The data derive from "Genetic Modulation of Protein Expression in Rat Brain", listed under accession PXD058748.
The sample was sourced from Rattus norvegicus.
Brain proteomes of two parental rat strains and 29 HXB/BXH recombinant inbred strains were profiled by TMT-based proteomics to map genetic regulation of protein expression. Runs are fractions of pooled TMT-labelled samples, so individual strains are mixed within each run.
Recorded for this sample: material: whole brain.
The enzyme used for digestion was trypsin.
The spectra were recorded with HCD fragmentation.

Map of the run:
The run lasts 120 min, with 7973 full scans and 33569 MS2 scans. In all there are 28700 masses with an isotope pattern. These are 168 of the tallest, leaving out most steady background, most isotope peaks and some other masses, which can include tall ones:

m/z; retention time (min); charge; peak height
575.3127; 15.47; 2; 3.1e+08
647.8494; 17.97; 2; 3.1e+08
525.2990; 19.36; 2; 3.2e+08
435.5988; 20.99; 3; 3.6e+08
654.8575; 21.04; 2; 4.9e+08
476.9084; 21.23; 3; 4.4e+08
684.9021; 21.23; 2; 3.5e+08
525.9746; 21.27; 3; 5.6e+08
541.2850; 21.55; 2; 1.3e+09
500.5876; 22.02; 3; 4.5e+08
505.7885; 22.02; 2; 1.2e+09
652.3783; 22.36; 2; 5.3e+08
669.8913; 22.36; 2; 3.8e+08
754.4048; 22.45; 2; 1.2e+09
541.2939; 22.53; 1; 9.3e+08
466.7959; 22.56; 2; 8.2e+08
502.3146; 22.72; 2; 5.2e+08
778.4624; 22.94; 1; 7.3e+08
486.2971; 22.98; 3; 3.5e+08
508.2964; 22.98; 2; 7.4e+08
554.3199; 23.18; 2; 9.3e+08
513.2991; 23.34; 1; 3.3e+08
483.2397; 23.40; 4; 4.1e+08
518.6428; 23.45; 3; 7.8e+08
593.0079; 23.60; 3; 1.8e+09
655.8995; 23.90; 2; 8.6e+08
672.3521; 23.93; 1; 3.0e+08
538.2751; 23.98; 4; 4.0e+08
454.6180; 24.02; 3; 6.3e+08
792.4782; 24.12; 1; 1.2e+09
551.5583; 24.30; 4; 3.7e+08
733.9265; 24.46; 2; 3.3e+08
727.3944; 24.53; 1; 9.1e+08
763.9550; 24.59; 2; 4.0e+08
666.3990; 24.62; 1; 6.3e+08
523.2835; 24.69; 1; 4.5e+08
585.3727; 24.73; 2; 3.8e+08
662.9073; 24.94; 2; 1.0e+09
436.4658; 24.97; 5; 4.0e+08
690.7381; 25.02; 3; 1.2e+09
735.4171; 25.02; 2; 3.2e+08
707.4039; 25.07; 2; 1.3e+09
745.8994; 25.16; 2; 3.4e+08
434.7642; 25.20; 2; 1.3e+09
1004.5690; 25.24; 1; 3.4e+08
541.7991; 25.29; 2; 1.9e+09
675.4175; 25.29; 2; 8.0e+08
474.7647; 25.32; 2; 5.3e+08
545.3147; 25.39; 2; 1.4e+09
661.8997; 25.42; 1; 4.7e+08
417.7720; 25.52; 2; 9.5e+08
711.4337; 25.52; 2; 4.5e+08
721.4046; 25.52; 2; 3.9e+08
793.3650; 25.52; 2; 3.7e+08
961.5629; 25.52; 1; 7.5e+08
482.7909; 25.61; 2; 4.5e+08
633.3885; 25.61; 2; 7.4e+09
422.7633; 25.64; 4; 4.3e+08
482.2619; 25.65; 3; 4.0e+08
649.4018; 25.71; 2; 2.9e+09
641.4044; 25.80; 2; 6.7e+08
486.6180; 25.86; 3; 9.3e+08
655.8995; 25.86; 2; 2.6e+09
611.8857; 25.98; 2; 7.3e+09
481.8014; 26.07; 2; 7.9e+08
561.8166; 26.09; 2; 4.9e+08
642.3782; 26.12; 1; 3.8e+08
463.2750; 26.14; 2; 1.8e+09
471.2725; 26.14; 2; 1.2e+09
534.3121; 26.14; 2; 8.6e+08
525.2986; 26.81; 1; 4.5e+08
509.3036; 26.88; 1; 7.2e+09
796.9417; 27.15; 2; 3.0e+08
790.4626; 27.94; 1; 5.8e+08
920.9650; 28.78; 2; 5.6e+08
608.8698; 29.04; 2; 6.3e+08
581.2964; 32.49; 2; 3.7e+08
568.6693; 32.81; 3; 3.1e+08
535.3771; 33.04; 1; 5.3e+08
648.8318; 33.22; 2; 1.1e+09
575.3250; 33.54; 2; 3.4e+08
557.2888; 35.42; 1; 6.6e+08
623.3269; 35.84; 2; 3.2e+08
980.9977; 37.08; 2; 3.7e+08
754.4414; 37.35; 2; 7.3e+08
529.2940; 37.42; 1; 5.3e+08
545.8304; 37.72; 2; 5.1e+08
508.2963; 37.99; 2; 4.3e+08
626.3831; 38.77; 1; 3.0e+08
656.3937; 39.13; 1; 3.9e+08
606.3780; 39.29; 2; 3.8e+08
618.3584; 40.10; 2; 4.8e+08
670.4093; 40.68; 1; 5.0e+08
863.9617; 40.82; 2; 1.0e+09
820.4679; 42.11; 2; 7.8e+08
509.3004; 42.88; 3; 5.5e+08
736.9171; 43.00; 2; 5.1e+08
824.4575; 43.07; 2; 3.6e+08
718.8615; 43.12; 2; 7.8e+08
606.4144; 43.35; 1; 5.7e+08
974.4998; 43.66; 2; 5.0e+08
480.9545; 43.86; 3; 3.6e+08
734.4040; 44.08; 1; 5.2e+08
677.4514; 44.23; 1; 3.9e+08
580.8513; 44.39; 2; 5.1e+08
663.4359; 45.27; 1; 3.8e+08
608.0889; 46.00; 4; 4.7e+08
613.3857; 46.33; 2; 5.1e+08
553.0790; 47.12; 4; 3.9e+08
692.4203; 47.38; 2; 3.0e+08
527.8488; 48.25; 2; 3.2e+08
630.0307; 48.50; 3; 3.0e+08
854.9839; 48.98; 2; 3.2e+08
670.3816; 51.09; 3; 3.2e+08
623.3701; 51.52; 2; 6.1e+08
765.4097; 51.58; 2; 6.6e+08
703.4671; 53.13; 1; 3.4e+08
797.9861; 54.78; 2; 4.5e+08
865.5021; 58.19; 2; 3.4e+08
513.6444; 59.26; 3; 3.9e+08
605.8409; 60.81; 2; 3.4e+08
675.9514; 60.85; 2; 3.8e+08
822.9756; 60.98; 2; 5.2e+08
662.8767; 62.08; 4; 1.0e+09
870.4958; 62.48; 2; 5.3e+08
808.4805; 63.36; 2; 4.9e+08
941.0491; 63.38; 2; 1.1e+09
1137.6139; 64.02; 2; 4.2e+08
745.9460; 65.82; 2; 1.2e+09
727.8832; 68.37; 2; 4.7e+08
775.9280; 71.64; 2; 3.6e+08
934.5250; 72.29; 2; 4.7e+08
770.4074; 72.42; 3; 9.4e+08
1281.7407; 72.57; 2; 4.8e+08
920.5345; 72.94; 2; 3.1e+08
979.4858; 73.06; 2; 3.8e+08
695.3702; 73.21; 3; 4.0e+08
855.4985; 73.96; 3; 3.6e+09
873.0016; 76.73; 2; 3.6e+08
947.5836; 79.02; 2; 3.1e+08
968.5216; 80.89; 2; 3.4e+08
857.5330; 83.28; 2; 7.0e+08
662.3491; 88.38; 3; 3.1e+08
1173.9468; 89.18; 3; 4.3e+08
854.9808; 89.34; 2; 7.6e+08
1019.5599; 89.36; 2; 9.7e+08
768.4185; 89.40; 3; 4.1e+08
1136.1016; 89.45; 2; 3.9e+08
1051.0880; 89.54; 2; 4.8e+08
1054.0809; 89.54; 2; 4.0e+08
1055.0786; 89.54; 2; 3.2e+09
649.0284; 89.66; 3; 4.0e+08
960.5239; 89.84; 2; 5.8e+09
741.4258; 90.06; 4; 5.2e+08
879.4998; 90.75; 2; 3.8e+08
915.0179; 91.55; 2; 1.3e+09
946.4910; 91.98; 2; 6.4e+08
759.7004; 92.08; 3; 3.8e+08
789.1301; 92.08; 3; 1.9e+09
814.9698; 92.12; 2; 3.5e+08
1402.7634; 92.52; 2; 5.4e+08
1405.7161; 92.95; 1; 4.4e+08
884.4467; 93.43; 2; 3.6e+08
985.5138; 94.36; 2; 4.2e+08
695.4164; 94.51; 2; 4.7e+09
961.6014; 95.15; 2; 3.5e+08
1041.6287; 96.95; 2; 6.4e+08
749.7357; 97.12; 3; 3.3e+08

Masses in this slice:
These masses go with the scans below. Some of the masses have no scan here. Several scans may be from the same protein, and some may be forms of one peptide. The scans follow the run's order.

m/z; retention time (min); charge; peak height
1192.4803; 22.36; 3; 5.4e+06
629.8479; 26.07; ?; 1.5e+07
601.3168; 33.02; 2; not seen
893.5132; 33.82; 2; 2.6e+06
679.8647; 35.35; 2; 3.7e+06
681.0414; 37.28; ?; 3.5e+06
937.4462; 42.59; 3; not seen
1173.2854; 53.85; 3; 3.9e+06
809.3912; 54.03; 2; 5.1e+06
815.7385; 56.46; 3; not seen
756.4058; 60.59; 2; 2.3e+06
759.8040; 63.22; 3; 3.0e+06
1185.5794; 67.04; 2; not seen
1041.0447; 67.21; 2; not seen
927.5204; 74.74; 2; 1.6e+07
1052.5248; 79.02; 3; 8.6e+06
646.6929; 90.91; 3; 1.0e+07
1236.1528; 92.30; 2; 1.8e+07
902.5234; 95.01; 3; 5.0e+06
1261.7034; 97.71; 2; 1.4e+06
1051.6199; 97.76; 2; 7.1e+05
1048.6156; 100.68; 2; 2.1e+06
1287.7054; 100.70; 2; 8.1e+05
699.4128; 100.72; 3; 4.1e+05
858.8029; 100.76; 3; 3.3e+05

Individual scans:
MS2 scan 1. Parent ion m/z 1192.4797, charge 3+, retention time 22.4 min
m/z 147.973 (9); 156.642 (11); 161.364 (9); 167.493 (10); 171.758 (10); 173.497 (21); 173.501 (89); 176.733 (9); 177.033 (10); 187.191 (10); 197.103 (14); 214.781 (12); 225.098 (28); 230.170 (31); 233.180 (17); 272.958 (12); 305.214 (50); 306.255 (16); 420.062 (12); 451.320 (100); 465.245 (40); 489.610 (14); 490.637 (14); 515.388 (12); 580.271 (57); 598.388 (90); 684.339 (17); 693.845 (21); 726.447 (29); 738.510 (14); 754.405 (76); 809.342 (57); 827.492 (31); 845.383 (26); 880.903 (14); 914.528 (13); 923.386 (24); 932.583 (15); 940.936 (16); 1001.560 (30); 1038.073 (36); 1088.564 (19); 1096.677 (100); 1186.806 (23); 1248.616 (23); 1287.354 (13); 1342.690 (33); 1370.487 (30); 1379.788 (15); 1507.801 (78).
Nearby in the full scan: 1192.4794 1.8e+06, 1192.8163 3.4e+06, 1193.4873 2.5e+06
Fragment ions: 451.320 -> y1, 598.388 -> y2, 726.447 -> y3, 827.492 -> y4, 914.528 -> y5, 1001.560 -> y6, 1248.616 -> y8, 845.383 -> y12++, 880.903 -> y13++, 465.245 -> b1, 580.271 -> b2, 809.342 -> b4, 923.386 -> b5, 1370.487 -> b9, 684.339 -> y9-H2O++, 1186.806 -> p-NH3+++, 197.103 -> int. SH-CO, 225.098 -> int. SH, 305.214 -> cleaved tag
Match: [TMTpro]-C[Carbamidomethyl]DNDNDC[Carbamidomethyl]GDNSDEAGC[Carbamidomethyl]SHSC[Carbamidomethyl]SSTQFK[TMTpro] 0.99
Source protein: Prolow-density lipoprotein receptor-related protein 1 (Lrp1, G3V928)

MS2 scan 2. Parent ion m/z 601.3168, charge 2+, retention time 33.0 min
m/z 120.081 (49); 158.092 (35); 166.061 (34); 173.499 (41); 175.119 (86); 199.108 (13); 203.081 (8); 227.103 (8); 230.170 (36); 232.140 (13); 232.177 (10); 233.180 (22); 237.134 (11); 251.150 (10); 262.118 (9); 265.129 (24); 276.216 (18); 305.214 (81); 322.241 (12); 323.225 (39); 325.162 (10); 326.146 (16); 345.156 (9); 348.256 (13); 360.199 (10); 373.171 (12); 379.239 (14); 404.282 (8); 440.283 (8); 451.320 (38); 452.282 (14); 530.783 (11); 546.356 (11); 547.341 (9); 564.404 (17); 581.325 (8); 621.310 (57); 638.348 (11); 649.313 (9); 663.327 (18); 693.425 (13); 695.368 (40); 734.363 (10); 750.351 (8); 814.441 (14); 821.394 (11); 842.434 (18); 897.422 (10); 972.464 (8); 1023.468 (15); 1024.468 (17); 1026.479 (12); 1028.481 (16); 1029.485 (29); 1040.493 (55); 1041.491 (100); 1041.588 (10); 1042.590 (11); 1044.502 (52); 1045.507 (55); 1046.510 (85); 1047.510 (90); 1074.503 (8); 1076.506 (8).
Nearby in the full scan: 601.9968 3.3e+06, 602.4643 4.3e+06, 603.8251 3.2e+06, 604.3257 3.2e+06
Fragment ions: 175.119 -> y1, 232.140 -> y2, 360.199 -> y3, 621.310 -> y6, 750.351 -> y7, 452.282 -> b1, 581.325 -> b2, 638.348 -> b3, 695.368 -> b4, 842.434 -> b5, 158.092 -> y1-NH3, 814.441 -> a5, 262.118 -> int. GGF, 120.081 -> imm. F, 305.214 -> cleaved tag
Match: [TMTpro]-FEGGFQGR 0.99
Source protein: Protein farnesyltransferase subunit beta (Fntb, A6HCB6)

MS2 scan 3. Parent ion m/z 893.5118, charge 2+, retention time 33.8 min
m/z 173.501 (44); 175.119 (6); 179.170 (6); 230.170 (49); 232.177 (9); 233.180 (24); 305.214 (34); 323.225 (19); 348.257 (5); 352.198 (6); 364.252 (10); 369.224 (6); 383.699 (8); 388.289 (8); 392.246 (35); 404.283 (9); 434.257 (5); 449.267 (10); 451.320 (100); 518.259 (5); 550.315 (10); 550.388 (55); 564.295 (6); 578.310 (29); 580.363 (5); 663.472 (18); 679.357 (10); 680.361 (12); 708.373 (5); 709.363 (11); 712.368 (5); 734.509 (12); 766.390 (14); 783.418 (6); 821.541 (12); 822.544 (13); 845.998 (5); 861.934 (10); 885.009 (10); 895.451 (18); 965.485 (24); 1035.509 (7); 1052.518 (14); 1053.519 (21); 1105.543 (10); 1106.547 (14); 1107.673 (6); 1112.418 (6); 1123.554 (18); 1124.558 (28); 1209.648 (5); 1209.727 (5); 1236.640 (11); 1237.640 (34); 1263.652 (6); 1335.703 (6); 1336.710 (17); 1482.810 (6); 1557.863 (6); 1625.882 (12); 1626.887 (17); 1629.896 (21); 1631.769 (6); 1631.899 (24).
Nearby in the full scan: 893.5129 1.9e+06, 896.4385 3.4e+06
Fragment ions: 451.320 -> y1, 550.388 -> y2, 663.472 -> y3, 734.509 -> y4, 821.541 -> y5, 1107.673 -> y8, 392.246 -> b1, 449.267 -> b2, 578.310 -> b3, 679.357 -> b4, 766.390 -> b5, 965.485 -> b7, 1052.518 -> b8, 1123.554 -> b9, 1236.640 -> b10, 1335.703 -> b11, 1105.543 -> b9-H2O, 364.252 -> a1, 550.315 -> a3, 305.214 -> cleaved tag
Match: [TMTpro]-SGETSQASAIVK[TMTpro] 0.99
Source protein: Ankyrin 2 (Ank2, F1M5N3)

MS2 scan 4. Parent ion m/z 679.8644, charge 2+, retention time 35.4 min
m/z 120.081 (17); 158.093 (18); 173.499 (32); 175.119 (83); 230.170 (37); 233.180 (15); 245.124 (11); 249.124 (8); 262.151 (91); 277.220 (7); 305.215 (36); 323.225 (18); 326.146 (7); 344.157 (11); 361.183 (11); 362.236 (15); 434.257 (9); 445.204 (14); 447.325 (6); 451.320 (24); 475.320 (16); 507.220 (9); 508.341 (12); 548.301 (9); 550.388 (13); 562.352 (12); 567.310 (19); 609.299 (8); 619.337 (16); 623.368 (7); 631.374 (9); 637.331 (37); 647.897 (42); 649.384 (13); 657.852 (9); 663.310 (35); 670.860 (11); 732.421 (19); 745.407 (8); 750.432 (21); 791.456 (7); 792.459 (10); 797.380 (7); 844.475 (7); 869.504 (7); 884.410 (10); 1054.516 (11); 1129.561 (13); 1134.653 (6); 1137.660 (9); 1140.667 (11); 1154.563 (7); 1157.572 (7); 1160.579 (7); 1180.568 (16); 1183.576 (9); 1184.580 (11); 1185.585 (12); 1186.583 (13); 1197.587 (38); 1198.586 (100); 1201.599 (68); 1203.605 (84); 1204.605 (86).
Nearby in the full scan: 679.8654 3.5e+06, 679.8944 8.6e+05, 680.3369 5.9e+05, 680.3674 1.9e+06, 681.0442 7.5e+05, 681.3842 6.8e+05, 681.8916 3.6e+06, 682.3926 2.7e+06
Fragment ions: 175.119 -> y1, 361.183 -> y3, 609.299 -> y5, 797.380 -> y7, 884.410 -> y8, 362.236 -> b1, 475.320 -> b2, 562.352 -> b3, 649.384 -> b4, 750.432 -> b5, 158.093 -> y1-NH3, 344.157 -> y3-NH3, 445.204 -> y4-NH3, 631.374 -> b4-H2O, 732.421 -> b5-H2O, 447.325 -> a2, 670.860 -> p-H2O++, 120.081 -> imm. F, 305.215 -> cleaved tag
Match: [TMTpro]-GLSSTFTGER 0.99
Source protein: Metabolism of cobalamin associated B (Mmab, A0ABK0L5G5)

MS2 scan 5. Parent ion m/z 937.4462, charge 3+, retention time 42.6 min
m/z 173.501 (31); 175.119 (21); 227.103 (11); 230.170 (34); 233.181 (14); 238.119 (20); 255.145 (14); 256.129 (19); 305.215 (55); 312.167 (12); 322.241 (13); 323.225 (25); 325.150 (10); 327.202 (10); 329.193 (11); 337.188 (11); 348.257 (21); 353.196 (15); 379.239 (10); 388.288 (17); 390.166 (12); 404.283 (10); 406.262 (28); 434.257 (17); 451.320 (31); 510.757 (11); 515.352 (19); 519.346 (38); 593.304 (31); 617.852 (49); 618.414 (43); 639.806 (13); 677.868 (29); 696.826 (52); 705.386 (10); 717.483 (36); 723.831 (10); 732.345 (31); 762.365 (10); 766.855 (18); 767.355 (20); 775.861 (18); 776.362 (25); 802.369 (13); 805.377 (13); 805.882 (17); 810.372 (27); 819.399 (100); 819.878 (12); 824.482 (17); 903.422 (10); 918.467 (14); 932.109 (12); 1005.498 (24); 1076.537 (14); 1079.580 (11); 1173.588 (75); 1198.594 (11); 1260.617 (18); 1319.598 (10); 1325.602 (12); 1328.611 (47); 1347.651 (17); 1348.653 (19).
Fragment ions: 175.119 -> y1, 329.193 -> y3, 593.304 -> y5, 819.399 -> y7, 918.467 -> y8, 1005.498 -> y9, 1076.537 -> y10, 1173.588 -> y11, 1260.617 -> y12, 1347.651 -> y13, 434.257 -> b1, 705.386 -> b3, 353.196 -> b3++, 510.757 -> b5++, 639.806 -> b8++, 696.826 -> b9++, 732.345 -> b10++, 775.861 -> b11++, 903.422 -> b14++, 255.145 -> y2-NH3, 312.167 -> y3-NH3, 802.369 -> y7-NH3, 723.831 -> b10-NH3++, 767.355 -> b11-NH3++, 406.262 -> a1, 227.103 -> int. PE, 238.119 -> int. SPA-H2O, 256.129 -> int. SPA, 390.166 -> int. PEY, 305.215 -> cleaved tag, 776.362 -> b11++ M+1, 1348.653 -> y13 M+1
Match: [TMTpro]-ERDWENGSNASSPASVPEYTGPR 0.99
Source protein: Calmodulin regulated spectrin-associated protein family, member 3 (Camsap3, A0A8I6AHT4)

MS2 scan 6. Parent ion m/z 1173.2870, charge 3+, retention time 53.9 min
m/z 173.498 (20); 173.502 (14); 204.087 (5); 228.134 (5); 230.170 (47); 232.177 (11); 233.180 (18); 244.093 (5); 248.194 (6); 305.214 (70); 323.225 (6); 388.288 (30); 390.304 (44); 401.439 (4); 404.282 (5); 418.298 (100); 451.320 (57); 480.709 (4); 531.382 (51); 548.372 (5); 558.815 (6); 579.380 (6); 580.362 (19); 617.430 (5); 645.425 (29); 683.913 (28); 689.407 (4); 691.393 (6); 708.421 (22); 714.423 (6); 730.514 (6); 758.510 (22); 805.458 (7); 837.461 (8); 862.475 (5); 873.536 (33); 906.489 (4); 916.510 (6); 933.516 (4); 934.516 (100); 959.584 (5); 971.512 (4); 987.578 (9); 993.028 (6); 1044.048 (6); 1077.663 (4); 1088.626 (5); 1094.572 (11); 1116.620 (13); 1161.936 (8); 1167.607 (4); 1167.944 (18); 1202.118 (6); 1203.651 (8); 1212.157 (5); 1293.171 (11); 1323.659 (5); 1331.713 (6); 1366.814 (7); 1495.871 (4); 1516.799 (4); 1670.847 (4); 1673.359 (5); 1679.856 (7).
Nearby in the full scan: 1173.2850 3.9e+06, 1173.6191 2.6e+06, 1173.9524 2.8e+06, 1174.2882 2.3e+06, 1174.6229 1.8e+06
Fragment ions: 451.320 -> y1, 580.362 -> y2, 708.421 -> y3, 837.461 -> y4, 934.516 -> y5, 1366.814 -> y6, 683.913 -> y6++, 1495.871 -> y7, 805.458 -> y8++, 862.475 -> y9++, 993.028 -> y12++, 418.298 -> b1, 531.382 -> b2, 645.425 -> b3, 758.510 -> b4, 873.536 -> b5, 987.578 -> b6, 1116.620 -> b7, 1203.651 -> b8, 1331.713 -> b9, 691.393 -> y3-NH3, 916.510 -> y5-H2O, 390.304 -> a1, 617.430 -> a3, 730.514 -> a4, 959.584 -> a6, 1088.626 -> a7, 1167.607 -> p-NH3+++, 228.134 -> int. IN, 244.093 -> int. NE, 305.214 -> cleaved tag, 1167.944 -> p-NH3+++ M+1
Match: [TMTpro]-IINLDNESQTTSSSNNEK[TMTpro]PEQEK[TMTpro] 0.99
Source protein: WD repeat-containing protein 48 (Wdr48, A6I3Y0)

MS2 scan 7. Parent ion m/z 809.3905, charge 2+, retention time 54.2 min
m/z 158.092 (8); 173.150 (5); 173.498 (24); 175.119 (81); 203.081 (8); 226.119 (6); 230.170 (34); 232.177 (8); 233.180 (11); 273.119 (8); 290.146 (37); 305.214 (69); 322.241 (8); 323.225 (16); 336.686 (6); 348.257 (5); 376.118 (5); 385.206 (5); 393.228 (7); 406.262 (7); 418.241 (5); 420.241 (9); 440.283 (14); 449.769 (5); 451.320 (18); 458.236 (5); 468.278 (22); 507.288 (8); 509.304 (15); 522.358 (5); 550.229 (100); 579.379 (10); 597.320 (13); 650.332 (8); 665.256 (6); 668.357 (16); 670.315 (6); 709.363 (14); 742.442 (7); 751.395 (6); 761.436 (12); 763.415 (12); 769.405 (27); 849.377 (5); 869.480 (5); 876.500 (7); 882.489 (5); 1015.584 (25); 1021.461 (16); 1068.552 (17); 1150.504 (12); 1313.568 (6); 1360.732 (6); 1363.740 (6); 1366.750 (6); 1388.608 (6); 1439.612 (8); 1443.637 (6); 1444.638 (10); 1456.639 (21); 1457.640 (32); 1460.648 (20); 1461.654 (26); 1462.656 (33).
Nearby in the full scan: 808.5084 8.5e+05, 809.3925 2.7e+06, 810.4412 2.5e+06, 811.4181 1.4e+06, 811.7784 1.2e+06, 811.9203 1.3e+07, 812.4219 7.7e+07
Fragment ions: 175.119 -> y1, 290.146 -> y2, 550.229 -> y4, 665.256 -> y5, 849.377 -> y7, 1021.461 -> y9, 1150.504 -> y10, 468.278 -> b1, 597.320 -> b2, 668.357 -> b3, 769.405 -> b4, 882.489 -> b5, 1068.552 -> b7, 158.092 -> y1-NH3, 273.119 -> y2-NH3, 751.395 -> b4-H2O, 440.283 -> a1, 376.118 -> int. DME, 305.214 -> cleaved tag
Match: [TMTpro]-YEATIADMEDR 0.99
Source protein: Myosin heavy chain 14 (Myh14, A0A8I6A9A3)
Likely co-fragmented peptide: [TMTpro]-DTELIYGAK[TMTpro] (2+, m/z 809.47): 451.320 -> y1, 522.358 -> y2, 579.379 -> y3, 650.332 -> b3, 742.442 -> y4, 763.415 -> b4, 876.500 -> b5

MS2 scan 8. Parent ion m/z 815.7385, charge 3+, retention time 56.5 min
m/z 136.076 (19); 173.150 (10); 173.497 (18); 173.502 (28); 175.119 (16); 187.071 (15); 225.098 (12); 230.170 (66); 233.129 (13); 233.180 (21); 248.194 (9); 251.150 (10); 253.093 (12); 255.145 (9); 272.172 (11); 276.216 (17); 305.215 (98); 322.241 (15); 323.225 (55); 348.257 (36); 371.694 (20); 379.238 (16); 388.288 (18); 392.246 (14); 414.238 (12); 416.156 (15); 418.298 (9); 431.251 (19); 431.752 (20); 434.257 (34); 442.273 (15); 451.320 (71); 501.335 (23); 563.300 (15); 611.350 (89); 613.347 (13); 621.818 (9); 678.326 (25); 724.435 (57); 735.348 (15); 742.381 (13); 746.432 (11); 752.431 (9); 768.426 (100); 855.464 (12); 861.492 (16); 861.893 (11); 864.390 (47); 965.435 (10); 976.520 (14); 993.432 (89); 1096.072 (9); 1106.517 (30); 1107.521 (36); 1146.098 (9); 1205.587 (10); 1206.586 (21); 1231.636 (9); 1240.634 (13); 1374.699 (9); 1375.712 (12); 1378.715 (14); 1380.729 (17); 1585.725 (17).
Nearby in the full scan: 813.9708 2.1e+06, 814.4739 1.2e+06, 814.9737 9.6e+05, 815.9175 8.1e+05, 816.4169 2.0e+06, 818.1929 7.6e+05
Fragment ions: 451.320 -> y1, 611.350 -> y2, 724.435 -> y3, 861.492 -> y4, 431.251 -> y4++, 976.520 -> y5, 1240.634 -> y7, 434.257 -> b1, 563.300 -> b2, 678.326 -> b3, 735.348 -> b4, 864.390 -> b5, 993.432 -> b6, 1106.517 -> b7, 1205.587 -> b8, 965.435 -> a6, 416.156 -> int. YDH, 136.076 -> imm. Y, 305.215 -> cleaved tag, 431.752 -> y4++ M+1, 1107.521 -> b7 M+1
Match: [TMTpro]-EEDGEEIVTYDHLC[Carbamidomethyl]K[TMTpro] 0.99
Source protein: Protein farnesyltransferase subunit beta (Fntb, A6HCB6)

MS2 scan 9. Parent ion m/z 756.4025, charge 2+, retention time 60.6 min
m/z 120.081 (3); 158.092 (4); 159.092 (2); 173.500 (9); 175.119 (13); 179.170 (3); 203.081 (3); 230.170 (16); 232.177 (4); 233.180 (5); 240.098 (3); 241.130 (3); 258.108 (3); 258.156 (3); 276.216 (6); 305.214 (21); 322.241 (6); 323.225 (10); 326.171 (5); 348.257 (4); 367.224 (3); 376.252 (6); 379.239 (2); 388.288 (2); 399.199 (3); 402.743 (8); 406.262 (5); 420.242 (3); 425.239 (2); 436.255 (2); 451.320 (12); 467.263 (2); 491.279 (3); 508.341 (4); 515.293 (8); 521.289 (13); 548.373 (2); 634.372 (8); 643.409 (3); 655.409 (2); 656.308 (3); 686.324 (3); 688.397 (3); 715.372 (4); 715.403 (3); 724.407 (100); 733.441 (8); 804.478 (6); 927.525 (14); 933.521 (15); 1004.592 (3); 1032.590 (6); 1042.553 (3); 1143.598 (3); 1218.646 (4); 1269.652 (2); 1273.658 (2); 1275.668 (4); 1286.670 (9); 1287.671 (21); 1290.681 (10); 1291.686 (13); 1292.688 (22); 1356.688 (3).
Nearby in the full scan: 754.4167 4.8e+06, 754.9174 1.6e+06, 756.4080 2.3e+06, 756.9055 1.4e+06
Fragment ions: 175.119 -> y1, 406.262 -> b1, 521.289 -> b2, 634.372 -> b3, 733.441 -> b4, 804.478 -> b5, 933.521 -> b6, 1032.590 -> b7, 158.092 -> y1-NH3, 258.156 -> y2-CH4SO, 515.293 -> y5-CH4SO, 715.372 -> y7-CH4SO, 927.525 -> y9-CH4SO, 1042.553 -> y10-CH4SO, 1004.592 -> a7, 724.407 -> p-CH4SO++, 305.214 -> cleaved tag
Match: [TMTpro]-TDLVAEVASM[Oxidation]R 0.99
Source protein: Ankyrin 2 (Ank2, F1M5N3)

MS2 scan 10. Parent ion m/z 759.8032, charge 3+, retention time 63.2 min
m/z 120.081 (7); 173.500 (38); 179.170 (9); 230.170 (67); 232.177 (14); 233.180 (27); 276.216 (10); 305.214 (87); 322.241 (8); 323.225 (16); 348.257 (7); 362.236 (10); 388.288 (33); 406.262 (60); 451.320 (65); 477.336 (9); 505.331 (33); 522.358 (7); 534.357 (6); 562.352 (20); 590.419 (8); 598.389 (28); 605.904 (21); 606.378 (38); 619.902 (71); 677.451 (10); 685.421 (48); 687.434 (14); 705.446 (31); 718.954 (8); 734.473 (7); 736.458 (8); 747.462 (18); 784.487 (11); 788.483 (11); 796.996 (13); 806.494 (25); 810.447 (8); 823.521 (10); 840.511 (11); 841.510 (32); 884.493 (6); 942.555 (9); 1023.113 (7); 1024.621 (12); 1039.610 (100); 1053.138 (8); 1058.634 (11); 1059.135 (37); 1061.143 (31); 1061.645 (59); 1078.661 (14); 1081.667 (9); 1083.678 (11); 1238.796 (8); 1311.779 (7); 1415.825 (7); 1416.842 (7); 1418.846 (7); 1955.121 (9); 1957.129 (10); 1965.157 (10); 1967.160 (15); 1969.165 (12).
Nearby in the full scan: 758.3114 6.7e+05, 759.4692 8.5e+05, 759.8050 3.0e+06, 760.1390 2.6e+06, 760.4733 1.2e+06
Fragment ions: 451.320 -> y1, 598.389 -> y2, 685.421 -> y3, 784.487 -> y4, 841.510 -> y5, 942.555 -> y6, 1039.610 -> y7, 736.458 -> y8++, 406.262 -> b1, 505.331 -> b2, 606.378 -> b3, 705.446 -> b4, 806.494 -> b5, 1238.796 -> b6, 619.902 -> b6++, 718.954 -> b8++, 747.462 -> b9++, 796.996 -> b10++, 840.511 -> b11++, 687.434 -> b4-H2O, 788.483 -> b5-H2O, 477.336 -> a2, 677.451 -> a4, 534.357 -> int. TK[TMTpro], 734.473 -> int. TVTK[TMTpro], 120.081 -> imm. F, 305.214 -> cleaved tag
Match: [TMTpro]-TVTVTK[TMTpro]PTGVSFK[TMTpro] 0.99
Source protein: CCR4-NOT transcription complex, subunit 1 (Cnot1, G3V7M0)

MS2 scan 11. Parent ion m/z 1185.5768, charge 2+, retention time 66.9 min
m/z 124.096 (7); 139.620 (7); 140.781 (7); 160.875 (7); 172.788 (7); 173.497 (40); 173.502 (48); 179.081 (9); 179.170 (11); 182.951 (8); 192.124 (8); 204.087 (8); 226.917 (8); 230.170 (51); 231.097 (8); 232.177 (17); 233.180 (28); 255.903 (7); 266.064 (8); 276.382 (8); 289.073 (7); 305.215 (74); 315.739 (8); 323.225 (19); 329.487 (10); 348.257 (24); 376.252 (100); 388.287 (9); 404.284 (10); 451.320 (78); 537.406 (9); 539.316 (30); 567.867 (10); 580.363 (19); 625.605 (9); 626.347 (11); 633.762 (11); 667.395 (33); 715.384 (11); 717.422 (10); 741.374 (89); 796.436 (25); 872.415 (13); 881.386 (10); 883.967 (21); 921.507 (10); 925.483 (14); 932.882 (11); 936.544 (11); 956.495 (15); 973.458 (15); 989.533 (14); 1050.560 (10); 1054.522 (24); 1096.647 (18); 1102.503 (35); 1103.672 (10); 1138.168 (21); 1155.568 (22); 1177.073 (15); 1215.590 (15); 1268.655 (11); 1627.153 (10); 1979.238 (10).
Fragment ions: 451.320 -> y1, 580.363 -> y2, 667.395 -> y3, 796.436 -> y4, 925.483 -> y5, 1054.522 -> y6, 1155.568 -> y7, 1268.655 -> y8, 376.252 -> b1, 539.316 -> b2, 626.347 -> b3, 741.374 -> b4, 872.415 -> b5, 973.458 -> b6, 1102.503 -> b7, 1215.590 -> b8, 348.257 -> a1, 1177.073 -> p-NH3++, 231.097 -> int. TE, 305.215 -> cleaved tag
Match: [TMTpro]-AYSDMTELTEEESEK[TMTpro] 0.99
Source protein: Regulator of microtubule dynamics protein 3 (Rmdn3, Q66H15)

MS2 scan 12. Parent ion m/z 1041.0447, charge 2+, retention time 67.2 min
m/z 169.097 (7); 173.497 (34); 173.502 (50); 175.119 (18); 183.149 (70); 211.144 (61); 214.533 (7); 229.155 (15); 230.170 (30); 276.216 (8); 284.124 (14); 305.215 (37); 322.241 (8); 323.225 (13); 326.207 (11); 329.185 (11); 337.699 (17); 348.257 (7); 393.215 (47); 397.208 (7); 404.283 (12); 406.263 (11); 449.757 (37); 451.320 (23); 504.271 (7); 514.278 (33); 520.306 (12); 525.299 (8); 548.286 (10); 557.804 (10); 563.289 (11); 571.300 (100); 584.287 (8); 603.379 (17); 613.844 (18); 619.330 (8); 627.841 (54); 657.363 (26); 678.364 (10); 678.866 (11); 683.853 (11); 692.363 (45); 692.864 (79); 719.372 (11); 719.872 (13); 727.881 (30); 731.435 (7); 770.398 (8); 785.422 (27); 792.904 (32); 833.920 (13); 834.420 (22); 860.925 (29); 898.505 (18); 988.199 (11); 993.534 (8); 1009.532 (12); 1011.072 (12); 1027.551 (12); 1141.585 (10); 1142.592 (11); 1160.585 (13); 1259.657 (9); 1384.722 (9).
Fragment ions: 229.155 -> y2, 326.207 -> y3, 406.263 -> b1, 520.306 -> b2, 657.363 -> b3, 785.422 -> b4, 898.505 -> b5, 1027.551 -> b6, 1141.585 -> b7, 627.841 -> b8++, 692.363 -> b9++, 727.881 -> b10++, 211.144 -> y2-H2O, 1009.532 -> b6-H2O, 619.330 -> b8-NH3++, 683.853 -> b9-NH3++, 719.372 -> b10-NH3++, 833.920 -> b12-H2O++, 834.420 -> b12-NH3++, 305.215 -> cleaved tag, 719.872 -> b10-NH3++ M+1, 1142.592 -> b7 M+1
Match: [TMTpro]-TNHQLENLEAETAPLP 0.99
Source protein: Mu-type opioid receptor (Oprm1, P33535)

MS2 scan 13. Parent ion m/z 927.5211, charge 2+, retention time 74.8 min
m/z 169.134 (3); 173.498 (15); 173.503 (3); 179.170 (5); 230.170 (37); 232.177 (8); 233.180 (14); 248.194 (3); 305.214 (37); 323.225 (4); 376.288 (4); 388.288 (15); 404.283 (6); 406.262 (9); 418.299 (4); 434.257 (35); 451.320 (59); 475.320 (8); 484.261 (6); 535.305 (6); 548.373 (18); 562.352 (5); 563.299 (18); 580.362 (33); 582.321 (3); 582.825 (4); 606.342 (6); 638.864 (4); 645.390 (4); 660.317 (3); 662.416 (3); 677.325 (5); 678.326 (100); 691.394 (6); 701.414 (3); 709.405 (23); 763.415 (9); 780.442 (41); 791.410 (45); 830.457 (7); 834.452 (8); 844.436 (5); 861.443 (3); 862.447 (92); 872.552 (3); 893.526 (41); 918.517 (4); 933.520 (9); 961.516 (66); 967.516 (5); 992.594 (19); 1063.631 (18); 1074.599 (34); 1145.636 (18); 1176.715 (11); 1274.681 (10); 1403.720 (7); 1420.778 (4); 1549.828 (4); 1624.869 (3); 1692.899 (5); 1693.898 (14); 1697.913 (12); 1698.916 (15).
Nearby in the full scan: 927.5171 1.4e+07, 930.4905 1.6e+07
Fragment ions: 451.320 -> y1, 580.362 -> y2, 709.405 -> y3, 780.442 -> y4, 893.526 -> y5, 992.594 -> y6, 1063.631 -> y7, 1176.715 -> y8, 1420.778 -> y10, 434.257 -> b1, 563.299 -> b2, 678.326 -> b3, 791.410 -> b4, 862.447 -> b5, 961.516 -> b6, 1074.599 -> b7, 1145.636 -> b8, 1274.681 -> b9, 1403.720 -> b10, 562.352 -> y2-H2O, 691.394 -> y3-H2O, 763.415 -> y4-NH3, 660.317 -> b3-H2O, 844.436 -> b5-H2O, 406.262 -> a1, 535.305 -> a2, 834.452 -> a5, 933.520 -> a6, 918.517 -> p-H2O++, 305.214 -> cleaved tag
Match: [TMTpro]-EEDIAVLAEEK[TMTpro] 0.99
Source protein: WD repeat-containing protein 48 (Wdr48, A6I3Y0)

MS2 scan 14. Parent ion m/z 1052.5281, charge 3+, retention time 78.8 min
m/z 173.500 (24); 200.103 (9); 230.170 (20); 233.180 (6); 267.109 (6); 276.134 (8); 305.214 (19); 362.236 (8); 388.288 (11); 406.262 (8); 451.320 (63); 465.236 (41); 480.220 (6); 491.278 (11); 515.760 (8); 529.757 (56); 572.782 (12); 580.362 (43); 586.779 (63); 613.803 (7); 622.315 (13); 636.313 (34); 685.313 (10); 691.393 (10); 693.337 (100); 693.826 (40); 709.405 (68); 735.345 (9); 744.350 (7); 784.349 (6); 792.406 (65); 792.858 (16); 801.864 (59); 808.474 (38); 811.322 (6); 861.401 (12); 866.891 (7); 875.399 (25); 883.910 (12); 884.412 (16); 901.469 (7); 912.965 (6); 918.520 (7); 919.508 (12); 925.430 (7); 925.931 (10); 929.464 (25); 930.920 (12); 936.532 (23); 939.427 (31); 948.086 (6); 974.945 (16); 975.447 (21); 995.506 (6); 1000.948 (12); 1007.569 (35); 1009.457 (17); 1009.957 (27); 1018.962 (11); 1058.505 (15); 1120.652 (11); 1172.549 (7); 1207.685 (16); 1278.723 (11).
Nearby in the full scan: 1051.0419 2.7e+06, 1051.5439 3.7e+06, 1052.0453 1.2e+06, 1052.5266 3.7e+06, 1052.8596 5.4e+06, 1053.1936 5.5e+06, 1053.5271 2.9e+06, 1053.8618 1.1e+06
Fragment ions: 451.320 -> y1, 580.362 -> y2, 709.405 -> y3, 808.474 -> y4, 936.532 -> y5, 1007.569 -> y6, 1120.652 -> y7, 1207.685 -> y8, 1278.723 -> y9, 362.236 -> b1, 491.278 -> b2, 693.337 -> b4, 792.406 -> b5, 929.464 -> b6, 465.236 -> b6++, 1058.505 -> b7, 529.757 -> b7++, 1172.549 -> b8, 586.779 -> b8++, 636.313 -> b9++, 693.826 -> b10++, 744.350 -> b11++, 801.864 -> b12++, 875.399 -> b13++, 939.427 -> b14++, 974.945 -> b15++, 691.393 -> y3-H2O, 918.520 -> y5-H2O, 919.508 -> y5-NH3, 685.313 -> b10-NH3++, 735.345 -> b11-H2O++, 792.858 -> b12-H2O++, 866.891 -> b13-NH3++, 930.920 -> b14-NH3++, 1009.457 -> b16-H2O++, 1009.957 -> b16-NH3++, 901.469 -> a6, 200.103 -> int. QA, 267.109 -> int. HE, 276.134 -> int. FQ, 480.220 -> int. VHEN, 305.214 -> cleaved tag, 975.447 -> b15++ M+1
Match: [TMTpro]-GESDVHENVDTDFQASLAQVEEK[TMTpro] 0.90

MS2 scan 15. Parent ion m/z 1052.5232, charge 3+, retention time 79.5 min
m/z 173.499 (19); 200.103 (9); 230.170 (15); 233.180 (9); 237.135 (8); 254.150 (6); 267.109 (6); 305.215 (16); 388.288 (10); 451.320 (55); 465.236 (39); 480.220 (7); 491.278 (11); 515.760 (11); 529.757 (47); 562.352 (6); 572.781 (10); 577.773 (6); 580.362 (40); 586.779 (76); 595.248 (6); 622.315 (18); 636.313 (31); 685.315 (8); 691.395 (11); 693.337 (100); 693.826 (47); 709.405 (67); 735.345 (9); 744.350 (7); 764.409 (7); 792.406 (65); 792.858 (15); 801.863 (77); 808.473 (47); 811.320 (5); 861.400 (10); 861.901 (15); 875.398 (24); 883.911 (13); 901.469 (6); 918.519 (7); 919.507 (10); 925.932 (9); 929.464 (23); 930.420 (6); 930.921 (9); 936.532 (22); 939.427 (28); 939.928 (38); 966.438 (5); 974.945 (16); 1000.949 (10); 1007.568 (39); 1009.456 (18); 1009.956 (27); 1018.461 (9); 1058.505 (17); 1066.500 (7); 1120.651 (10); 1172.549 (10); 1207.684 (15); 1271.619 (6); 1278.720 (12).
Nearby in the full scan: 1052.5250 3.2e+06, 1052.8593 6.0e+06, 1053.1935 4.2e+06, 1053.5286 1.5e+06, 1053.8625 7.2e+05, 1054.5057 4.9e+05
Same precursor as scan 14. The peaks in common include scan 14's y2, y3, y4, y5, y6, y7, y8 and y9.
Fragment ions: 451.320 -> y1, 580.362 -> y2, 709.405 -> y3, 808.473 -> y4, 936.532 -> y5, 1007.568 -> y6, 1120.651 -> y7, 1207.684 -> y8, 1278.720 -> y9, 491.278 -> b2, 693.337 -> b4, 792.406 -> b5, 929.464 -> b6, 465.236 -> b6++, 1058.505 -> b7, 529.757 -> b7++, 1172.549 -> b8, 586.779 -> b8++, 1271.619 -> b9, 636.313 -> b9++, 693.826 -> b10++, 744.350 -> b11++, 801.863 -> b12++, 875.398 -> b13++, 939.427 -> b14++, 974.945 -> b15++, 1018.461 -> b16++, 562.352 -> y2-H2O, 691.395 -> y3-H2O, 918.519 -> y5-H2O, 919.507 -> y5-NH3, 577.773 -> b8-H2O++, 685.315 -> b10-NH3++, 735.345 -> b11-H2O++, 792.858 -> b12-H2O++, 930.420 -> b14-H2O++, 930.921 -> b14-NH3++, 966.438 -> b15-NH3++, 1009.456 -> b16-H2O++, 1009.956 -> b16-NH3++, 1066.500 -> b17-NH3++, 764.409 -> a5, 901.469 -> a6, 200.103 -> int. QA, 237.135 -> int. VH, 267.109 -> int. HE, 480.220 -> int. VHEN, 305.215 -> cleaved tag, 939.928 -> b14++ M+1
Match: [TMTpro]-GESDVHENVDTDFQASLAQVEEK[TMTpro] 0.90

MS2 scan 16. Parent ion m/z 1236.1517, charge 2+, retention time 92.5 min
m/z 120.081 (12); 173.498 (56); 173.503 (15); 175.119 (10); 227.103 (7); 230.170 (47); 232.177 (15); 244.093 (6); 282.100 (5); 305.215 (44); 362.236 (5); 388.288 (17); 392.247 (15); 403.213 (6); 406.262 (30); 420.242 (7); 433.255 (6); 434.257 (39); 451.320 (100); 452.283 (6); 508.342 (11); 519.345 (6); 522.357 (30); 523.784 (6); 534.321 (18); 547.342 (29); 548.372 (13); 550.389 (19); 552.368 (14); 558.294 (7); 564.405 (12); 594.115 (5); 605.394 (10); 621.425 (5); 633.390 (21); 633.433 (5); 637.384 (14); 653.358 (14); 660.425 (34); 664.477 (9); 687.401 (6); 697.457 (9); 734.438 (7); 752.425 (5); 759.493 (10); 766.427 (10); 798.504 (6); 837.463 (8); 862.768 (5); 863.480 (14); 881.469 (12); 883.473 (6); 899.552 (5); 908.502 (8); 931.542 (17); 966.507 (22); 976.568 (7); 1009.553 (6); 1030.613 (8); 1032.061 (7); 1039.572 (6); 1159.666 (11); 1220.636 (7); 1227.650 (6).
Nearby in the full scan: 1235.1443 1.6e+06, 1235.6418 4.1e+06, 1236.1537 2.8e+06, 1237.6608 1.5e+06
Fragment ions: 451.320 -> y1, 522.357 -> y2, 637.384 -> y3, 766.427 -> y4, 837.463 -> y5, 908.502 -> y6, 1009.553 -> y7, 406.262 -> b1, 534.321 -> b2, 633.390 -> b3, 734.438 -> b4, 863.480 -> b5, 976.568 -> b6, 1220.636 -> b8, 605.394 -> a3, 1227.650 -> p-NH3++, 305.215 -> cleaved tag
Match: [TMTpro]-TQVTELEDELTAAEDAK[TMTpro] 0.99
Source protein: Myosin heavy chain 14 (Myh14, A0A8I6A9A3)

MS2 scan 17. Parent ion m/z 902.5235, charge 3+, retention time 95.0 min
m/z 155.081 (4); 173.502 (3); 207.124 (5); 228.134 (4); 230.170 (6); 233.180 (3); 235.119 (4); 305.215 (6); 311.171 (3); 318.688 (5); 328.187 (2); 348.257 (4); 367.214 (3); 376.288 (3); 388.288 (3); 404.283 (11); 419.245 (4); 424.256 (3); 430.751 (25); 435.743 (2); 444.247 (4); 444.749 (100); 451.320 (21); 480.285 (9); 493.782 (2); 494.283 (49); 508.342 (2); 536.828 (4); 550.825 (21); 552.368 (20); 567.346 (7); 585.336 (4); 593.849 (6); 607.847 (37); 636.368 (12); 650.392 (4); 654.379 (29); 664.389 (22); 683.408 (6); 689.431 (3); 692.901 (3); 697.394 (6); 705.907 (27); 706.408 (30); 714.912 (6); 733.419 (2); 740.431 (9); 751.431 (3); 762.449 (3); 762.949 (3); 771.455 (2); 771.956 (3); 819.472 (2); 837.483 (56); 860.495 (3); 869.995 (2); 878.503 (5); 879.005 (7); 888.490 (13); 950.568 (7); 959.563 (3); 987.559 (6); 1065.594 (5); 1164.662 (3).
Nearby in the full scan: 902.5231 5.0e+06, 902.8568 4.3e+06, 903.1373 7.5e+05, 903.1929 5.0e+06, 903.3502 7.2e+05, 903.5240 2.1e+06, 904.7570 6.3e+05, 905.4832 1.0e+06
Fragment ions: 451.320 -> y1, 552.368 -> y2, 683.408 -> y3, 740.431 -> y4, 837.483 -> y5, 419.245 -> y5++, 950.568 -> y6, 1065.594 -> y7, 1164.662 -> y8, 404.283 -> b1, 567.346 -> b2, 654.379 -> b3, 751.431 -> b4, 888.490 -> b5, 444.749 -> b5++, 987.559 -> b6, 494.283 -> b6++, 550.825 -> b7++, 607.847 -> b8++, 664.389 -> b9++, 714.912 -> b10++, 771.455 -> b11++, 878.503 -> b13++, 819.472 -> y5-H2O, 636.368 -> b3-H2O, 733.419 -> b4-H2O, 435.743 -> b5-H2O++, 705.907 -> b10-H2O++, 762.449 -> b11-H2O++, 762.949 -> b11-NH3++, 869.995 -> b13-NH3++, 376.288 -> a1, 860.495 -> a5, 959.563 -> a6, 155.081 -> int. PG, 207.124 -> int. PH-CO, 228.134 -> int. LN, 235.119 -> int. PH, 328.187 -> int. LVD, 305.215 -> cleaved tag, 706.408 -> b10-H2O++ M+1, 771.956 -> b11++ M+1, 879.005 -> b13++ M+1
Match: [TMTpro]-VYSPHVLNLTLVDLPGMTK[TMTpro] 0.99
Source protein: Dynamin-1 (Dnm1, P21575)

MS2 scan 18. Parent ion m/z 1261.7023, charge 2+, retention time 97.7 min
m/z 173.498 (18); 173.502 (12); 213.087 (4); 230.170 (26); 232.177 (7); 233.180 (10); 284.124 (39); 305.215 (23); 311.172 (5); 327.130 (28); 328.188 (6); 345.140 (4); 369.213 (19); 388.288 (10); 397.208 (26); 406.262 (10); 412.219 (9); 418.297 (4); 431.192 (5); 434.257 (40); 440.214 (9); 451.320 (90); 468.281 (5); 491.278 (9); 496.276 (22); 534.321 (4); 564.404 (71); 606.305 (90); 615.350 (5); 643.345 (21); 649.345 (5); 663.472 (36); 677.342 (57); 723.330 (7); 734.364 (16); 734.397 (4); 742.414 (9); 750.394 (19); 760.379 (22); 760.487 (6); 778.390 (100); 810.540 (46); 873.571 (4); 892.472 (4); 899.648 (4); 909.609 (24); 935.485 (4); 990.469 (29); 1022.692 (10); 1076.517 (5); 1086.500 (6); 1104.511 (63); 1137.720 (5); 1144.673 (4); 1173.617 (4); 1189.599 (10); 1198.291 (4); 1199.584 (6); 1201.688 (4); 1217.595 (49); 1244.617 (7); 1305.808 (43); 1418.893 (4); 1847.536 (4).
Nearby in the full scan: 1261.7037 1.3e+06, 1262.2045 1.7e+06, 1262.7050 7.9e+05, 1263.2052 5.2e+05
Fragment ions: 451.320 -> y1, 564.404 -> y2, 663.472 -> y3, 810.540 -> y4, 909.609 -> y5, 1022.692 -> y6, 1137.720 -> y7, 1305.808 -> y9, 1418.893 -> y10, 434.257 -> b1, 491.278 -> b2, 606.305 -> b3, 677.342 -> b4, 778.390 -> b5, 990.469 -> b7, 1104.511 -> b8, 1217.595 -> b9, 760.379 -> b5-H2O, 1086.500 -> b8-H2O, 1199.584 -> b9-H2O, 406.262 -> a1, 649.345 -> a4, 750.394 -> a5, 1076.517 -> a8, 1189.599 -> a9, 213.087 -> int. PD, 284.124 -> int. PAD, 327.130 -> int. PDN, 328.188 -> int. DIV, 345.140 -> int. GDAT, 397.208 -> int. IPAD, 440.214 -> int. PDNI, 496.276 -> int. PADIV, 643.345 -> int. PADIVF, 305.215 -> cleaved tag
Match: [TMTpro]-EGDATPDNIPADIVFVLK[TMTpro] 0.99
Source protein: DnaJ heat shock protein family (Hsp40) member B5 (Dnajb5, A0A0G2K9H9)

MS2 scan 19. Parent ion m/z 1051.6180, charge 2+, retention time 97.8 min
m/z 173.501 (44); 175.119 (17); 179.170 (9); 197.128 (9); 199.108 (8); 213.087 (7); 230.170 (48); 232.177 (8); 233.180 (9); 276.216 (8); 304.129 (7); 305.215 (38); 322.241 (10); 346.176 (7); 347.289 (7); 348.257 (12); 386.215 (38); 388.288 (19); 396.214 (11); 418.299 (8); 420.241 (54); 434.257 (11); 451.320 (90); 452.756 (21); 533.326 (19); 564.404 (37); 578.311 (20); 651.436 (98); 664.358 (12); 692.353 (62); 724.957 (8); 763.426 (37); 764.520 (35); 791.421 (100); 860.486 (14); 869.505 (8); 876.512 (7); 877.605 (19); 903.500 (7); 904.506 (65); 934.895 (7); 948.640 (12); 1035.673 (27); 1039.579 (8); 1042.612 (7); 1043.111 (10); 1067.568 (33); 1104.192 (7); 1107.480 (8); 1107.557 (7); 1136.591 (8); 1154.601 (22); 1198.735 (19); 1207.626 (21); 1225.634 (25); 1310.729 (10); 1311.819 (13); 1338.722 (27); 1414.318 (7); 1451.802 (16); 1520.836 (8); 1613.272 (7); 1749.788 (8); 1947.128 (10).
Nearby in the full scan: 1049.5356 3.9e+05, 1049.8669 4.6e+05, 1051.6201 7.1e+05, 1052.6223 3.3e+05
Fragment ions: 451.320 -> y1, 564.404 -> y2, 651.436 -> y3, 764.520 -> y4, 877.605 -> y5, 948.640 -> y6, 1035.673 -> y7, 1198.735 -> y8, 1311.819 -> y9, 420.241 -> b1, 578.311 -> b3, 692.353 -> b4, 791.421 -> b5, 904.506 -> b6, 1067.568 -> b7, 1154.601 -> b8, 1225.634 -> b9, 1338.722 -> b10, 1451.802 -> b11, 1136.591 -> b8-H2O, 1207.626 -> b9-H2O, 1520.836 -> b12-H2O, 664.358 -> a4, 763.426 -> a5, 876.512 -> a6, 1039.579 -> a7, 1310.729 -> a10, 1042.612 -> p-H2O++, 1043.111 -> p-NH3++, 305.215 -> cleaved tag
Match: [TMTpro]-DGTNVLYSALISLK[TMTpro] 0.99
Source protein: DnaJ heat shock protein family (Hsp40) member B5 (Dnajb5, A0A0G2K9H9)

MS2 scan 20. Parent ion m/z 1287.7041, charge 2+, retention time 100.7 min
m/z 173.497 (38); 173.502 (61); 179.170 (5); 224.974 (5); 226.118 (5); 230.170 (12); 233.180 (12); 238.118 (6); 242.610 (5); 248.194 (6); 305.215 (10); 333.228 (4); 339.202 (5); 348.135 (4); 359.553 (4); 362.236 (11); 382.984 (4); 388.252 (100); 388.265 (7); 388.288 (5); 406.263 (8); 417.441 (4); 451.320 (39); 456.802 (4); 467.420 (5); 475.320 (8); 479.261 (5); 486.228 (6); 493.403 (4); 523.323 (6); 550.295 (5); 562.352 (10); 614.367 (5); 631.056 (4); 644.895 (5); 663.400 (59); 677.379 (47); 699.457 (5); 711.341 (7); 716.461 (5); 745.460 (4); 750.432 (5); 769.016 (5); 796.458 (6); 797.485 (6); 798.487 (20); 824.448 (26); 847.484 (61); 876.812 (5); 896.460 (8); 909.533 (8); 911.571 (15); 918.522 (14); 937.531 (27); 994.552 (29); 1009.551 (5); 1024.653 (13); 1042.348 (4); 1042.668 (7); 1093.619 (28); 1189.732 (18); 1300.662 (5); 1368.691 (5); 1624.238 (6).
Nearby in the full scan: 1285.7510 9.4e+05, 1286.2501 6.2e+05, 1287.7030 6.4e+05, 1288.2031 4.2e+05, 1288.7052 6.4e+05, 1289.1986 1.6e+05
Fragment ions: 451.320 -> y1, 663.400 -> y3, 750.432 -> y4, 847.484 -> y5, 918.522 -> y6, 1368.691 -> y10, 362.236 -> b1, 475.320 -> b2, 562.352 -> b3, 677.379 -> b4, 824.448 -> b5, 937.531 -> b6, 994.552 -> b7, 1093.619 -> b8, 909.533 -> a6, 305.215 -> cleaved tag
Match: [TMTpro]-GLSDFLGVISDTFAPSPDK[TMTpro] 0.99
Source protein: BSD domain containing 1 (Bsdc1, A0A8I6AS17)

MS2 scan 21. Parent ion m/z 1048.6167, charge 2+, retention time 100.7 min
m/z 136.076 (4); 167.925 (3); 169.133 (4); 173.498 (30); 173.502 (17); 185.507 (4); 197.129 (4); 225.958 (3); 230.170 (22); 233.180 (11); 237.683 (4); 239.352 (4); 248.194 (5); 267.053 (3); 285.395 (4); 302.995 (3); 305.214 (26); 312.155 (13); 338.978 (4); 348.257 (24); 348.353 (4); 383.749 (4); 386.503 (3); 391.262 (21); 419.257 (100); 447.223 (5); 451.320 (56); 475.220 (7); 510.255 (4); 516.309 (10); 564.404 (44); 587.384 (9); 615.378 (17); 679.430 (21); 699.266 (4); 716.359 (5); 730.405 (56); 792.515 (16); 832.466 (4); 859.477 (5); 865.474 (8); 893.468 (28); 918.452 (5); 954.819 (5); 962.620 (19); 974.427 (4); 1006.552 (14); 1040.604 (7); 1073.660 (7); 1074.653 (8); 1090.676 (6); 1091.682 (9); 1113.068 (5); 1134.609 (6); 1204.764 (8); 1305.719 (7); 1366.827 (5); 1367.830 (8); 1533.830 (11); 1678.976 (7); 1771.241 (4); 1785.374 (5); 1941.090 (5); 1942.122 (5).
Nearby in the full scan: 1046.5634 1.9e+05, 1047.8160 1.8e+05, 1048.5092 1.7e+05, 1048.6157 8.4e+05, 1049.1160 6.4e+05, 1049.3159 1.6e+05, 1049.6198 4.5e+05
Fragment ions: 451.320 -> y1, 564.404 -> y2, 679.430 -> y3, 792.515 -> y4, 962.620 -> y6, 1090.676 -> y7, 1366.827 -> y9, 419.257 -> b1, 516.309 -> b2, 615.378 -> b3, 730.405 -> b4, 893.468 -> b5, 1006.552 -> b6, 1134.609 -> b7, 1073.660 -> y7-NH3, 391.262 -> a1, 587.384 -> a3, 865.474 -> a5, 169.133 -> int. PV-CO, 197.129 -> int. PV, 312.155 -> int. PVD, 475.220 -> int. PVDY, 716.359 -> int. PVDYIQ, 136.076 -> imm. Y, 305.214 -> cleaved tag
Match: [TMTpro]-NPVDYIQGLLDLK[TMTpro] 0.99
Source protein: Cullin-3 (Cul3, B5DF89)

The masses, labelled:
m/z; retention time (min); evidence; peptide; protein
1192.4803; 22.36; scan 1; [TMTpro]-C[Carbamidomethyl]DNDNDC[Carbamidomethyl]GDNSDEAGC[Carbamidomethyl]SHSC[Carbamidomethyl]SSTQFK[TMTpro]; Lrp1
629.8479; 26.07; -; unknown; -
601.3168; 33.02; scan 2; [TMTpro]-FEGGFQGR; Fntb
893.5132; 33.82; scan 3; [TMTpro]-SGETSQASAIVK[TMTpro]; Ank2
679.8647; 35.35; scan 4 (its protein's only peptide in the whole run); [TMTpro]-GLSSTFTGER; Mmab (rests on one peptide)
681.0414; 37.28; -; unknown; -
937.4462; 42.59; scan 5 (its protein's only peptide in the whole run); [TMTpro]-ERDWENGSNASSPASVPEYTGPR; Camsap3 (rests on one peptide)
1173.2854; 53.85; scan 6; [TMTpro]-IINLDNESQTTSSSNNEK[TMTpro]PEQEK[TMTpro]; Wdr48
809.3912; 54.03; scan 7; [TMTpro]-YEATIADMEDR; Myh14
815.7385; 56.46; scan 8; [TMTpro]-EEDGEEIVTYDHLC[Carbamidomethyl]K[TMTpro]; Fntb
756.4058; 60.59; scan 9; [TMTpro]-TDLVAEVASM[Oxidation]R; Ank2
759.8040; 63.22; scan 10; [TMTpro]-TVTVTK[TMTpro]PTGVSFK[TMTpro]; Cnot1
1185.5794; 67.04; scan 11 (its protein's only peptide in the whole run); [TMTpro]-AYSDMTELTEEESEK[TMTpro]; Rmdn3 (rests on one peptide)
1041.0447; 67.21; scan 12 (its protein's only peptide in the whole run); [TMTpro]-TNHQLENLEAETAPLP; Oprm1 (rests on one peptide)
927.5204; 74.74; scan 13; [TMTpro]-EEDIAVLAEEK[TMTpro]; Wdr48
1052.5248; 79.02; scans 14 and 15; [TMTpro]-GESDVHENVDTDFQASLAQVEEK[TMTpro]; -
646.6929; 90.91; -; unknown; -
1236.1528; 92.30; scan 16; [TMTpro]-TQVTELEDELTAAEDAK[TMTpro]; Myh14
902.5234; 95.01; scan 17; [TMTpro]-VYSPHVLNLTLVDLPGMTK[TMTpro]; Dnm1
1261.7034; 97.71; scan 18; [TMTpro]-EGDATPDNIPADIVFVLK[TMTpro]; Dnajb5
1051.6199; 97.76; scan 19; [TMTpro]-DGTNVLYSALISLK[TMTpro]; Dnajb5
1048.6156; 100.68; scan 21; [TMTpro]-NPVDYIQGLLDLK[TMTpro]; Cul3
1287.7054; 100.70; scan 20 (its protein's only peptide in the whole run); [TMTpro]-GLSDFLGVISDTFAPSPDK[TMTpro]; Bsdc1 (rests on one peptide)
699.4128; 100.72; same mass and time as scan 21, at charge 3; [TMTpro]-NPVDYIQGLLDLK[TMTpro]; Cul3
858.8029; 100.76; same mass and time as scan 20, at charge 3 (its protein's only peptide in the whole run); [TMTpro]-GLSDFLGVISDTFAPSPDK[TMTpro]; Bsdc1 (rests on one peptide)

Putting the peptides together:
- Scans 2 and 8: 2 peptides of Protein farnesyltransferase subunit beta (Fntb, A6HCB6). These scans cover residues 48-62 and 393-400 of its 546 residues.
- Scans 3 and 9: 2 peptides of Ankyrin 2 (Ank2, F1M5N3). These scans cover residues 1624-1635 and 2456-2466 of its 4017 residues.
- Scans 6 and 13: 2 peptides of WD repeat-containing protein 48 (Wdr48, A6I3Y0). These scans cover residues 604-637 of its 712 residues.
- Scans 7 and 16: 2 peptides of Myosin heavy chain 14 (Myh14, A0A8I6A9A3). These scans cover residues 1094-1104 and 1608-1624 of its 2041 residues.
- Scans 18 and 19: 2 peptides of DnaJ heat shock protein family (Hsp40) member B5 (Dnajb5, A0A0G2K9H9). These scans cover residues 302-319 and 329-342 of its 420 residues.